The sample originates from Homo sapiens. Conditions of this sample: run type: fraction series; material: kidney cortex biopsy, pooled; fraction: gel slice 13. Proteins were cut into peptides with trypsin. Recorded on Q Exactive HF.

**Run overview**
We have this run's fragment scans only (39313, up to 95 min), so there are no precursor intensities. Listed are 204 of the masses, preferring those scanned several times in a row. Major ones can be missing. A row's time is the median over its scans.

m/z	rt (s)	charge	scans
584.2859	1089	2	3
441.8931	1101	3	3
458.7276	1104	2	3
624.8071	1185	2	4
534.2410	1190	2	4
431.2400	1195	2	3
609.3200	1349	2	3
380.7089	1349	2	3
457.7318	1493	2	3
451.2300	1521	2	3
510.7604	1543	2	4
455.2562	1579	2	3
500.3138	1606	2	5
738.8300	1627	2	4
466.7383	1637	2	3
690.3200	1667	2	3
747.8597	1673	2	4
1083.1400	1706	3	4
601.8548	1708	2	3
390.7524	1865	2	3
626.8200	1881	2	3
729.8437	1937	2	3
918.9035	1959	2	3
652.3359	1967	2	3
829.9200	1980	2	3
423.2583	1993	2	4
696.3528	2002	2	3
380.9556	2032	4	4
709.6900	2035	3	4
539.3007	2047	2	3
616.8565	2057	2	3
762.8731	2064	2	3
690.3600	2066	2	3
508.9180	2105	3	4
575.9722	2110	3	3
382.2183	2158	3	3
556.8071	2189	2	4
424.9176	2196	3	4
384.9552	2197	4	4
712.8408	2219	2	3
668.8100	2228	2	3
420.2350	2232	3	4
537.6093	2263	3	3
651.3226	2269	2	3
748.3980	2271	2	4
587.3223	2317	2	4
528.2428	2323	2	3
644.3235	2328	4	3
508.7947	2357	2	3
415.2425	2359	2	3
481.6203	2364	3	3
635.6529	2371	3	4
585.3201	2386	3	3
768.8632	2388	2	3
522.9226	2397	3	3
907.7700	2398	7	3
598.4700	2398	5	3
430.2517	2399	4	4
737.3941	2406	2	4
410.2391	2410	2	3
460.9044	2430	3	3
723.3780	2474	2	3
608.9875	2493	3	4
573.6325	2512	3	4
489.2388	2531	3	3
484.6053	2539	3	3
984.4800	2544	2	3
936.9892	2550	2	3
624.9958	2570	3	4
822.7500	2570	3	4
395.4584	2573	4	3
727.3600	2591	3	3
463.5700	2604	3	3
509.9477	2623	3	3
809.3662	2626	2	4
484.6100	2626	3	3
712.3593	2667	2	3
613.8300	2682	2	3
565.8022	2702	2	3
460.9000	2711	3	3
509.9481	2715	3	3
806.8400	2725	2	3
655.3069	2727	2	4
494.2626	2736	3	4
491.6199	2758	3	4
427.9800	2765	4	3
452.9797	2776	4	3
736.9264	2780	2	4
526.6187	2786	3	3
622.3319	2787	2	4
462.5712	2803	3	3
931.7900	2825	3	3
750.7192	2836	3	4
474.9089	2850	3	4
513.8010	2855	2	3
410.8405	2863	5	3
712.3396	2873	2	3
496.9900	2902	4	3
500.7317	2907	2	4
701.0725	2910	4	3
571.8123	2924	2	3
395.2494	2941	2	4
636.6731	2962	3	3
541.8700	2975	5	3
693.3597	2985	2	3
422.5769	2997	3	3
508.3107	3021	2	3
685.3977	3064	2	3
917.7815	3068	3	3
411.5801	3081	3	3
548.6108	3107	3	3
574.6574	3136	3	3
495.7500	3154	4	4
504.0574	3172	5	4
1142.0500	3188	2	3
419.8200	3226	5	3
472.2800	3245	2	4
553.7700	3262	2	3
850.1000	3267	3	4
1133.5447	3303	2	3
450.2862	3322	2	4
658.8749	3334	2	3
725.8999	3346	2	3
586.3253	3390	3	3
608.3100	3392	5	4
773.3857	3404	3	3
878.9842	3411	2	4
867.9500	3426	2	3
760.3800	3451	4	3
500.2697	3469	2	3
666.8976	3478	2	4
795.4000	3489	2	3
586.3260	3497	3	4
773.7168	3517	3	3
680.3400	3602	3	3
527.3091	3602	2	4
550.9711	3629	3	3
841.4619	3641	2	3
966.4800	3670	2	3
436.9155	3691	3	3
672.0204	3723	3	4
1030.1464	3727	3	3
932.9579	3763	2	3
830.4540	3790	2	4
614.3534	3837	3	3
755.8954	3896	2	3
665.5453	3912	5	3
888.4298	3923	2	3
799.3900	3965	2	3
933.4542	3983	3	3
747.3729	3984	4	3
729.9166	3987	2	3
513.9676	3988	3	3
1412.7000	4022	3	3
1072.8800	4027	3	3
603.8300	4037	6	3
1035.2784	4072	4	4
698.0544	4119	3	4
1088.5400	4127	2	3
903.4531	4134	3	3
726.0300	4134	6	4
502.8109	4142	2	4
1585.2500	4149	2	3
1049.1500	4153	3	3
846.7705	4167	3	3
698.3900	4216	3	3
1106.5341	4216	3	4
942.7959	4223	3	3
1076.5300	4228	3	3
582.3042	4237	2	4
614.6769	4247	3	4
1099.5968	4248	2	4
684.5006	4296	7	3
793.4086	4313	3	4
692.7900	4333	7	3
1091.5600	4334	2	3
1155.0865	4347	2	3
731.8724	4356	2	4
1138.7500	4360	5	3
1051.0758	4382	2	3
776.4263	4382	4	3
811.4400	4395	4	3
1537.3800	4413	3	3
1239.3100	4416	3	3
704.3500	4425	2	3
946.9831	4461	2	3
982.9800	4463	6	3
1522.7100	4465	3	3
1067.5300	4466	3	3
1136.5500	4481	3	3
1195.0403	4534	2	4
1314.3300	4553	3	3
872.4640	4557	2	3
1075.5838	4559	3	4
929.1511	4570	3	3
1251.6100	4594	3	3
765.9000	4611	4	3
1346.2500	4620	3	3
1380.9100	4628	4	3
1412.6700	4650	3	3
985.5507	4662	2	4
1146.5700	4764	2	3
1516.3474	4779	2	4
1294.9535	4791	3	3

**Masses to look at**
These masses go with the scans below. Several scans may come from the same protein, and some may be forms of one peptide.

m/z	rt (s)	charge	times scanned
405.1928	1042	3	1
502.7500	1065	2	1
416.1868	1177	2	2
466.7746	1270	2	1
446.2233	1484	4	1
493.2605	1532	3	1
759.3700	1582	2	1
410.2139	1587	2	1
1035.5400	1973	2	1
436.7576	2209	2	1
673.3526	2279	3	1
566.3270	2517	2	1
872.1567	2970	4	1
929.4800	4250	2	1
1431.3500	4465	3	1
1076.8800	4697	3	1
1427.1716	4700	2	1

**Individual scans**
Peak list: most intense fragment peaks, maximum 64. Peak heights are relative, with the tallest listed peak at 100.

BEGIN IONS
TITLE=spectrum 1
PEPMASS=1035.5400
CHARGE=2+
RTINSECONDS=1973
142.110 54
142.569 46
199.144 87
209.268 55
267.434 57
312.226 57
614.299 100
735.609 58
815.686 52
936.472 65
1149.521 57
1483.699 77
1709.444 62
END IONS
Interpretation: VVIFQQEQENKIQSHSR
Assignment confidence: strong
Protein: Serine/threonine-protein phosphatase 2A 55 kDa regulatory subunit B alpha isoform (PPP2R2A, P63151)
Ion assignments:
mz,ion
614.30,y5+
936.47,y15++
199.14,b2+
312.23,b3+

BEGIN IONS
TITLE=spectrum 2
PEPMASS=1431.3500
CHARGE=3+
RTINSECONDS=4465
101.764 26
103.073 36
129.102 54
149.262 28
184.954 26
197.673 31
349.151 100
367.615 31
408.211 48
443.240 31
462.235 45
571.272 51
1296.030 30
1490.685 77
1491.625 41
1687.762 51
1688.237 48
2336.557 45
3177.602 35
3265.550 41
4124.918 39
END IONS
Interpretation: SFNIVDIKPANMEELTEVITAAEFHPNSC[Carbamidomethyl]N[Deamidated]TFVYSSSK as its M+1 isotope
Assignment confidence: very weak
Competing matches: SFNIVDIKPANMEELTEVITAAEFHPN[Deamidated]SC[Carbamidomethyl]NTFVYSSSK as its M+1 isotope, very weak; SFNIVDIKPAN[Deamidated]MEELTEVITAAEFHPNSC[Carbamidomethyl]NTFVYSSSK as its M+1 isotope, very weak
Protein: Serine/threonine-protein phosphatase 2A 55 kDa regulatory subunit B alpha isoform (PPP2R2A, P63151), if the peptide is right
Ion assignments for the leading candidate:
mz,ion
408.21,y4+
571.27,y5+
1687.76,y30++
349.15,b3+
462.24,b4+
129.10,y1-H2O+

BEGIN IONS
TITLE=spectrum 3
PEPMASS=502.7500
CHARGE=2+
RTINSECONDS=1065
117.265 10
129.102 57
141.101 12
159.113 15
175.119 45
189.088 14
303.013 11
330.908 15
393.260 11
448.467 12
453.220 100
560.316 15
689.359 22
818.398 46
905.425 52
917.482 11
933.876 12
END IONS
Interpretation: VSEEEKQR
Assignment confidence: strong
Protein: Coiled-coil domain-containing protein 91 (CCDC91, Q7Z6B0) (or a close relative)
Ion assignments:
mz,ion
175.12,y1+
560.32,y4+
689.36,y5+
818.40,y6+
905.43,y7+
453.22,y7++
159.11,a2+

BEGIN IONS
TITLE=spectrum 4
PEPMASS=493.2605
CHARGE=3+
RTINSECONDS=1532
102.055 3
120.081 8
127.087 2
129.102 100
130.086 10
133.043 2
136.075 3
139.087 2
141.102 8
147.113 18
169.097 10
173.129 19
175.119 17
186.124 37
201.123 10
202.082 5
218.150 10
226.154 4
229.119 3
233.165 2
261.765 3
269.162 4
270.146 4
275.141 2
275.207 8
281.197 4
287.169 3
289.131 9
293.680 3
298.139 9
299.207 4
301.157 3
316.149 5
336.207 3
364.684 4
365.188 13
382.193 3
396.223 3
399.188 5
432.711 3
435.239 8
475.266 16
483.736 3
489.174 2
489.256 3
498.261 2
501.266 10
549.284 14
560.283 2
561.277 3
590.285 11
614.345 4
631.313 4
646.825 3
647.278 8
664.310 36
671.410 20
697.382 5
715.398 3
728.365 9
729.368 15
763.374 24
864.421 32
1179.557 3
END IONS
Interpretation: GKIN[Deamidated]SITVDNC[Carbamidomethyl]KK
Assignment confidence: strong
Protein: Adenylyl cyclase-associated protein 1 (CAP1, Q01518)
Ion assignments:
mz,ion
147.11,y1+
275.21,y2+
435.24,y3+
549.28,y4+
275.14,y4++
664.31,y5+
763.37,y6+
382.19,y6++
864.42,y7+
432.71,y7++
489.26,y8++
1179.56,y10+
590.29,y10++
646.83,y11++
186.12,b2+
299.21,b3+
501.27,b5+
614.35,b6+
715.40,b7+
129.10,y1-H2O+
130.09,y1-NH3+
647.28,y5-NH3+
169.10,b2-NH3+
281.20,b3-H2O+
141.10,b3-H2O++
396.22,b4-H2O+
697.38,b7-H2O+
173.13,int(SI-CO)
201.12,int(SI)
229.12,int(IN[Deamidated])
289.13,int(C[Carbamidomethyl]K)
298.14,int(IN[Deamidated]S-H2O)
316.15,int(IN[Deamidated]S)
489.17,int(VDNC[Carbamidomethyl])
133.04,Imm-C(cam)

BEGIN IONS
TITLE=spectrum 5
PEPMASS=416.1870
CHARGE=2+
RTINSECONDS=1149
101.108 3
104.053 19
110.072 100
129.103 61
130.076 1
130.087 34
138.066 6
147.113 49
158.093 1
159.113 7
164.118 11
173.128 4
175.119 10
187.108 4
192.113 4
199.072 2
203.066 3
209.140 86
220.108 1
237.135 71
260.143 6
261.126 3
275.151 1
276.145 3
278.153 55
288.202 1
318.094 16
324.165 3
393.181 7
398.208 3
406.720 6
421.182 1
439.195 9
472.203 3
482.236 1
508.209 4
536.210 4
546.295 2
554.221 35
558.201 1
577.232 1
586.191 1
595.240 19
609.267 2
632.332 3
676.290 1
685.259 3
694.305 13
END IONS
Interpretation: HVSDDMK
Assignment confidence: very strong
Protein: Adenylyl cyclase-associated protein 1 (CAP1, Q01518)
Ion assignments:
mz,ion
147.11,y1+
278.15,y2+
393.18,y3+
508.21,y4+
595.24,y5+
694.31,y6+
237.14,b2+
324.17,b3+
439.20,b4+
554.22,b5+
685.26,b6+
129.10,y1-H2O+
130.09,y1-NH3+
260.14,y2-H2O+
261.13,y2-NH3+
577.23,y5-H2O+
421.18,b4-H2O+
536.21,b5-H2O+
209.14,a2+
159.11,int(VS-CO)
187.11,int(VS)
203.07,int(SD)
318.09,int(SDD)
101.11,Imm-K
104.05,Imm-M
110.07,Imm-H

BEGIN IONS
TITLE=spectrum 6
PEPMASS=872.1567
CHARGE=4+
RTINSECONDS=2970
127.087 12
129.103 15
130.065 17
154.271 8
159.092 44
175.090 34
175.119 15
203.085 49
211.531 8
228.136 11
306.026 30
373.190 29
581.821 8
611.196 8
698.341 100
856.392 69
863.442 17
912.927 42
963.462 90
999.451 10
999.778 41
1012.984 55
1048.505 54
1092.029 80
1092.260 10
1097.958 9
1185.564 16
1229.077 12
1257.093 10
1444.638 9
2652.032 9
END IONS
Interpretation: AMLGVQEEDGSWSAVTLSNDHNAQNERELER
Assignment confidence: strong
Protein: [Pyruvate dehydrogenase [acetyl-transferring]]-phosphatase 1, mitochondrial (PDP1, Q9P0J1)
Ion assignments:
mz,ion
175.12,y1+
698.34,y11++
856.39,y14++
912.93,y15++
963.46,y16++
1012.98,y17++
1048.51,y18++
1092.03,y19++
1257.09,y22++
203.09,b2+
373.19,b4+
175.09,a2+
228.14,int(VQ)
159.09,Imm-W

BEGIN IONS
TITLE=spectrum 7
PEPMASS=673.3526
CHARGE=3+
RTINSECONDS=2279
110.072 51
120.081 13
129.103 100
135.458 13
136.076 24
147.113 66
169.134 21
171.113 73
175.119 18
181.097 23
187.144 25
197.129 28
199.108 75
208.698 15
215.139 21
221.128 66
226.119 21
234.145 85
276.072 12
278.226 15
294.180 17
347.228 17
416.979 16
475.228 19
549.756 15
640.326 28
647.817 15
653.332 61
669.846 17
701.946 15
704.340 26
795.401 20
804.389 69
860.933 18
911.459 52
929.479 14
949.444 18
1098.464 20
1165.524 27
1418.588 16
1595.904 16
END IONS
Interpretation: VPTISINKTDGC[Propionamide]HAYLSK
Assignment confidence: moderate
Protein: Adenylyl cyclase-associated protein 1 (CAP1, Q01518), if the peptide is right
Ion assignments:
mz,ion
147.11,y1+
234.15,y2+
347.23,y3+
949.44,y8+
475.23,y8++
1165.52,y10+
704.34,y12++
804.39,y14++
860.93,y15++
911.46,y16++
640.33,y17+++
197.13,b2+
129.10,y1-H2O+
795.40,y14-H2O++
169.13,a2+
171.11,int(PT-CO)
181.10,int(PT-H2O)
187.14,int(TI-CO)
199.11,int(PT)
215.14,int(TI)
110.07,Imm-H
136.08,Imm-Y

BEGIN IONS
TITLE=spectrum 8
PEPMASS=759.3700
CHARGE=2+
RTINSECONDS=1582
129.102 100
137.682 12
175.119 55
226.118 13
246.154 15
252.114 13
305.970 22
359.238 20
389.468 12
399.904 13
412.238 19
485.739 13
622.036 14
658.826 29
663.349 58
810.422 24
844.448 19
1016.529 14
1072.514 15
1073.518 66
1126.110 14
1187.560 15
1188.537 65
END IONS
Interpretation: SNKDGGN[Deamidated]QEVEIAR
Assignment confidence: strong
Protein: cAMP-dependent protein kinase type II-alpha regulatory subunit (PRKAR2A, P13861)
Ion assignments:
mz,ion
175.12,y1+
246.15,y2+
359.24,y3+
844.45,y7+
1073.52,y10+
1188.54,y11+
658.83,y12++

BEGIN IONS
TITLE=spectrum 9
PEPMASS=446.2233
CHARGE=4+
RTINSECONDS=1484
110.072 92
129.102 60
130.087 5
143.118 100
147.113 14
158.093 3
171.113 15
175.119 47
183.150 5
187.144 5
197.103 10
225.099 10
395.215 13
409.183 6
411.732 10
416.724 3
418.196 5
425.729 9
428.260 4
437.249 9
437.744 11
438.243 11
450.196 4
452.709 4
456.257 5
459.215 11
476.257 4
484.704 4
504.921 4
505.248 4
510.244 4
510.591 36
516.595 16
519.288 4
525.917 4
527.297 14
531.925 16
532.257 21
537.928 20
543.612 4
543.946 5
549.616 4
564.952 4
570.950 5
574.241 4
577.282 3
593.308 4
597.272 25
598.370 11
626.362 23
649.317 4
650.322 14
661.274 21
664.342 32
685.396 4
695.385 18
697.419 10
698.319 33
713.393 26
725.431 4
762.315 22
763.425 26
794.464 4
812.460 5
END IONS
Interpretation: AVGRLEAVSHTSDM[Oxidation]HR
Assignment confidence: very strong
Protein: Adenylyl cyclase-associated protein 1 (CAP1, Q01518)
Ion assignments:
mz,ion
175.12,y1+
459.22,y3+
574.24,y4+
661.27,y5+
762.32,y6+
450.20,y7++
537.93,y14+++
570.95,y15+++
171.11,b2+
626.36,b6+
158.09,y1-NH3+
395.22,y3-CH4SO+
510.24,y4-CH4SO+
597.27,y5-CH4SO+
698.32,y6-CH4SO+
418.20,y7-CH4SO++
484.70,y8-H2O++
143.12,a2+
598.37,a6+
456.26,int(GRLE)
110.07,Imm-H

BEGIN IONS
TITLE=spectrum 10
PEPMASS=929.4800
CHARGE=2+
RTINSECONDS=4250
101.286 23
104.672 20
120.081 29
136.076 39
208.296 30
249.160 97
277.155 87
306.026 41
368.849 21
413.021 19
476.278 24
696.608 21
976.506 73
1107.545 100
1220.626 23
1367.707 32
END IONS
Interpretation: YIVDFLMENGSITSIR
Assignment confidence: strong
Protein: Translation initiation factor eIF2B subunit gamma (EIF2B3, Q9NR50)
Ion assignments:
mz,ion
476.28,y4+
976.51,y9+
1107.55,y10+
1220.63,y11+
1367.71,y12+
277.16,b2+
249.16,a2+
120.08,Imm-F
136.08,Imm-Y

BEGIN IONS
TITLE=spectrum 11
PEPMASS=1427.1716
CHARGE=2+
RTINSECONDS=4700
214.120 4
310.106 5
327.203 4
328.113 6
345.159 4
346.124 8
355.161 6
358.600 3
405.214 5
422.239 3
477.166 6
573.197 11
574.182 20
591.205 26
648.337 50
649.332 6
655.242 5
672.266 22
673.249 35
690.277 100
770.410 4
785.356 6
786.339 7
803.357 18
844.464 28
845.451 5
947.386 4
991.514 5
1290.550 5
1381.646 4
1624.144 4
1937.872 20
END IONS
Interpretation: [Acetyl]-SSEMNVLIPTEGGDFNEFPVPEQFK
Assignment confidence: very weak
Protein: Adenylyl cyclase-associated protein 1 (CAP1, Q01518), if the peptide is right
Ion assignments:
mz,ion
422.24,y3+
648.34,y5+
844.46,y7+
991.51,y8+
1937.87,y17+
346.12,b3+
477.17,b4+
591.21,b5+
690.28,b6+
803.36,b7+
405.21,y3-NH3+
328.11,b3-H2O+
573.20,b5-H2O+
574.18,b5-NH3+
672.27,b6-H2O+
673.25,b6-NH3+
785.36,b7-H2O+
786.34,b7-NH3+
214.12,int(NV)
327.20,int(NVL)
345.16,int(MNV)
355.16,int(PEQ)

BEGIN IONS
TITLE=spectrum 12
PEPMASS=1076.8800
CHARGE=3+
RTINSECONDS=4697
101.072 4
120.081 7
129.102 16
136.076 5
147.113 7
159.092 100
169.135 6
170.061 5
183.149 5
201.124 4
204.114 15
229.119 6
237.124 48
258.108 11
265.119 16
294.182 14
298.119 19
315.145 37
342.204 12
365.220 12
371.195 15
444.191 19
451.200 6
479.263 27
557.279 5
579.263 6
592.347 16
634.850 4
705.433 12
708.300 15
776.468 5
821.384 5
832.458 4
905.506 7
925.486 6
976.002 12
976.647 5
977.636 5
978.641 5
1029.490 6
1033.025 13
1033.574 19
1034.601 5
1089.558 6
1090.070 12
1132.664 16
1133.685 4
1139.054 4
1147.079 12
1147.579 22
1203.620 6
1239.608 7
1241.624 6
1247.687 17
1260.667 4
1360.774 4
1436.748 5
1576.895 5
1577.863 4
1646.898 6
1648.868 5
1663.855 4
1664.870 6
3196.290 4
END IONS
Interpretation: TYWQELIDLNTGESTDIDVKEALINAFK as its M+2 isotope
Assignment confidence: very strong
Protein: [Pyruvate dehydrogenase [acetyl-transferring]]-phosphatase 1, mitochondrial (PDP1, Q9P0J1)
Ion assignments:
mz,ion
147.11,y1+
294.18,y2+
365.22,y3+
479.26,y4+
592.35,y5+
705.43,y6+
776.47,y7+
905.51,y8+
1132.66,y10+
1247.69,y11+
1360.77,y12+
832.46,y15++
925.49,y17++
976.00,y18++
1033.03,y19++
1089.56,y20++
1147.08,y21++
1203.62,y22++
265.12,b2+
451.20,b3+
579.26,b4+
708.30,b5+
821.38,b6+
129.10,y1-H2O+
237.12,a2+
201.12,int(ID-CO)
229.12,int(ID)
258.11,int(QE)
315.15,int(WQ)
342.20,int(LID)
371.20,int(QEL)
444.19,int(WQE)
101.07,Imm-Q
120.08,Imm-F
136.08,Imm-Y
159.09,Imm-W
1147.58,y21++ isotope

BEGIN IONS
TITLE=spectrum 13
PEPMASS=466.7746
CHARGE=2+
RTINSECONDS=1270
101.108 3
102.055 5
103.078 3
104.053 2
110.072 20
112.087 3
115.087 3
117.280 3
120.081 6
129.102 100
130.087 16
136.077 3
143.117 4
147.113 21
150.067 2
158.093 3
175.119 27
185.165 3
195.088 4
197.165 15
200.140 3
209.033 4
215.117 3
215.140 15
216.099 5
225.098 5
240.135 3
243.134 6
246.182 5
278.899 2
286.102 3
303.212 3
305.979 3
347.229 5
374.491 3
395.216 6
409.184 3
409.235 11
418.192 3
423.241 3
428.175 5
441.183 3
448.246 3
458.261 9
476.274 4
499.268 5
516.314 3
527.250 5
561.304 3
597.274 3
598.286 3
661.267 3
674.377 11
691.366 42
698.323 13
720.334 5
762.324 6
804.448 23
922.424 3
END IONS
Interpretation: KISQETVK
Assignment confidence: very strong
Protein: Coiled-coil domain-containing protein 91 (CCDC91, Q7Z6B0)
Ion assignments:
mz,ion
147.11,y1+
246.18,y2+
347.23,y3+
476.27,y4+
691.37,y6+
804.45,y7+
129.10,y1-H2O+
130.09,y1-NH3+
101.11,a1+
458.26,prec-NH3++
102.06,Imm-E

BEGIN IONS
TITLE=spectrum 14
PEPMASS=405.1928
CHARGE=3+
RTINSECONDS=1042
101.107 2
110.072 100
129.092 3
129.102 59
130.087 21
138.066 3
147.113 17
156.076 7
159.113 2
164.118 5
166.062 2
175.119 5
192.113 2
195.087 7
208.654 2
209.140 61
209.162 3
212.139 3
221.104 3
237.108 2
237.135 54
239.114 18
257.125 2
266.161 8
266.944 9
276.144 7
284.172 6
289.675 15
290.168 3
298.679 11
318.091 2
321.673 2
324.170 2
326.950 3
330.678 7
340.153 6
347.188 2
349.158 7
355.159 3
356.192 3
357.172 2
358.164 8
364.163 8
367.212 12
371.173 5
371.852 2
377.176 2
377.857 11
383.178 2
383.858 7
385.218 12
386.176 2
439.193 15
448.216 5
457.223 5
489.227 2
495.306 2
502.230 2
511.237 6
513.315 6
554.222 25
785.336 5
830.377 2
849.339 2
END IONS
Against scan 5, this peptide measures about 382.20 Da heavier. Shared peaks include scan 5's b2+, b3+, b4+, b5+ and y1+.
Interpretation: HVSDDM[Oxidation]KTHK
Assignment confidence: very strong
Protein: Adenylyl cyclase-associated protein 1 (CAP1, Q01518)
Ion assignments:
mz,ion
147.11,y1+
284.17,y2+
385.22,y3+
513.32,y4+
330.68,y5++
489.23,y8++
237.14,b2+
324.17,b3+
439.19,b4+
554.22,b5+
129.10,y1-H2O+
130.09,y1-NH3+
266.16,y2-H2O+
367.21,y3-H2O+
495.31,y4-H2O+
298.68,y5-CH4SO++
321.67,y5-H2O++
457.22,y8-CH4SO++
209.14,a2+
383.86,prec-CH4SO+++
221.10,int(TH-H2O)
239.11,int(TH)
318.09,int(SDD)
101.11,Imm-K
110.07,Imm-H

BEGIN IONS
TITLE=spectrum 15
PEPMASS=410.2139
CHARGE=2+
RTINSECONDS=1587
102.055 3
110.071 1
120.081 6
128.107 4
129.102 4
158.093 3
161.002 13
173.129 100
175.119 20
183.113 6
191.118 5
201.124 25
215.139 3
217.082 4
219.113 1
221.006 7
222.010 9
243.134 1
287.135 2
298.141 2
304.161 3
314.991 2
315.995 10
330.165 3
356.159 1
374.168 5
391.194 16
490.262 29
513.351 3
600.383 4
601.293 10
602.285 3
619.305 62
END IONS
Interpretation: SLEVSER
Assignment confidence: very strong
Protein: cAMP-dependent protein kinase type II-alpha regulatory subunit (PRKAR2A, P13861) (or a close relative)
Ion assignments:
mz,ion
175.12,y1+
304.16,y2+
391.19,y3+
490.26,y4+
619.31,y5+
201.12,b2+
330.17,b3+
158.09,y1-NH3+
287.14,y2-NH3+
374.17,y3-NH3+
601.29,y5-H2O+
183.11,b2-H2O+
173.13,a2+
215.14,int(LE-CO)
217.08,int(SE)
243.13,int(LE)
102.06,Imm-E

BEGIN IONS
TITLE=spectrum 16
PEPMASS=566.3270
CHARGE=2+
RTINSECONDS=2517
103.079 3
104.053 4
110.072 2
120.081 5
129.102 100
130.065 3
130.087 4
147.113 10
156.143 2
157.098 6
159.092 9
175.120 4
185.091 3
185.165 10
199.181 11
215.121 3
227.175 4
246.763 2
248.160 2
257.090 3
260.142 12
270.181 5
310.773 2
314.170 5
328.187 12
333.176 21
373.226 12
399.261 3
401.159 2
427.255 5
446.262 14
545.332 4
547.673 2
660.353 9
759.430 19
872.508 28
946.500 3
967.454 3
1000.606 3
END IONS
Interpretation: MKIVDVIGEK
Assignment confidence: very strong
Protein: cAMP-dependent protein kinase type II-alpha regulatory subunit (PRKAR2A, P13861)
Ion assignments:
mz,ion
147.11,y1+
333.18,y3+
446.26,y4+
545.33,y5+
660.35,y6+
759.43,y7+
872.51,y8+
1000.61,y9+
260.14,b2+
373.23,b3+
129.10,y1-H2O+
130.09,y1-NH3+
270.18,int(VIG)
314.17,int(VDV)
328.19,int(IVD)
427.26,int(IVDV)
104.05,Imm-M

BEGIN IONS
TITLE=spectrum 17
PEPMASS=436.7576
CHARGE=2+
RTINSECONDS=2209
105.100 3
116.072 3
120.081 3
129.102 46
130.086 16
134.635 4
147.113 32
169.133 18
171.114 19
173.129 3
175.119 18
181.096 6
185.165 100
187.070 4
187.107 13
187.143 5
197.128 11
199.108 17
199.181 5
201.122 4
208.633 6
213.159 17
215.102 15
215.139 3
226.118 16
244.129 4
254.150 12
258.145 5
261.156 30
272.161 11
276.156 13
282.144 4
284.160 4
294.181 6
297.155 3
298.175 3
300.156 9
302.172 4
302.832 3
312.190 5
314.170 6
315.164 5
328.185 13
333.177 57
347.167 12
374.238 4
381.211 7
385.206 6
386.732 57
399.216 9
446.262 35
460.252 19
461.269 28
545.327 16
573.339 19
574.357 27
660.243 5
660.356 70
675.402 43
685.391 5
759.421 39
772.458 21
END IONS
Relative to scan 16, this peptide measures about 259.14 Da lighter. Shared peaks include scan 16's y1+, y3+, y4+, y5+, y6+ and y7+.
Interpretation: IVDVIGEK
Assignment confidence: very strong
Protein: cAMP-dependent protein kinase type II-alpha regulatory subunit (PRKAR2A, P13861)
Ion assignments:
mz,ion
147.11,y1+
276.16,y2+
333.18,y3+
446.26,y4+
545.33,y5+
660.36,y6+
759.42,y7+
213.16,b2+
328.19,b3+
129.10,y1-H2O+
130.09,y1-NH3+
258.15,y2-H2O+
315.16,y3-H2O+
185.17,a2+
171.11,int(IG)
187.07,int(GE)
187.11,int(VD-CO)
215.10,int(VD)
282.14,int(IGE-H2O)
300.16,int(IGE)
314.17,int(VDV)
385.21,int(DVIG)
Probable second peptide in the scan: VPTISINK (2+, m/z 436.27): b2+ 197.13, y2+ 261.16, b3+ 298.18, y3+ 374.24, y4+ 461.27, y5+ 574.36, y6+ 675.40, y7+ 772.46

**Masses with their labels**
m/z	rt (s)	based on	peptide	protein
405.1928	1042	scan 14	HVSDDM[Oxidation]KTHK	CAP1
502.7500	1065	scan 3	VSEEEKQR	CCDC91 (or a close relative)
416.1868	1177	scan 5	HVSDDMK	CAP1
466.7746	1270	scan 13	KISQETVK	CCDC91
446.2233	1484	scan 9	AVGRLEAVSHTSDM[Oxidation]HR	CAP1
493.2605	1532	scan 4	GKIN[Deamidated]SITVDNC[Carbamidomethyl]KK	CAP1
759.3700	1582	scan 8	SNKDGGN[Deamidated]QEVEIAR	PRKAR2A
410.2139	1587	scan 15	SLEVSER	PRKAR2A (or a close relative)
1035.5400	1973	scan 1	VVIFQQEQENKIQSHSR	PPP2R2A
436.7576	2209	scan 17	IVDVIGEK	PRKAR2A
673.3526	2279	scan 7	VPTISINKTDGC[Propionamide]HAYLSK (uncertain)	CAP1, if the peptide is right
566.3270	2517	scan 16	MKIVDVIGEK	PRKAR2A
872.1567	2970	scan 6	AMLGVQEEDGSWSAVTLSNDHNAQNERELER	PDP1
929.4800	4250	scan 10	YIVDFLMENGSITSIR	EIF2B3
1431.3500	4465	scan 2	SFNIVDIKPANMEELTEVITAAEFHPNSC[Carbamidomethyl]N[Deamidated]TFVYSSSK as its M+1 isotope (only a guess)	PPP2R2A, if the peptide is right
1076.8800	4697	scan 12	TYWQELIDLNTGESTDIDVKEALINAFK as its M+2 isotope	PDP1
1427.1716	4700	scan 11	[Acetyl]-SSEMNVLIPTEGGDFNEFPVPEQFK (only a guess)	CAP1, if the peptide is right

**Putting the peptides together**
- Scans 3 and 13: 2 peptides of Coiled-coil domain-containing protein 91 (CCDC91, Q7Z6B0). These scans cover residues 147-154 and 364-371 of its 441 residues. 1 of the peptides could also come from a close relative.
- Scans 4, 5, 9 and 14: 4 peptides of Adenylyl cyclase-associated protein 1 (CAP1, Q01518). These scans cover residues 14-29, 273-282 and 365-377 of its 475 residues. Scans 7 and 11 may belong here too.
- Scans 6 and 12: 2 peptides of [Pyruvate dehydrogenase [acetyl-transferring]]-phosphatase 1, mitochondrial (PDP1, Q9P0J1). These scans cover residues 214-241 and 294-324 of its 537 residues.
- Scans 8, 15, 16 and 17: 4 peptides of cAMP-dependent protein kinase type II-alpha regulatory subunit (PRKAR2A, P13861). These scans cover residues 264-280 and 316-329 of its 404 residues. 1 of the peptides could also come from a close relative.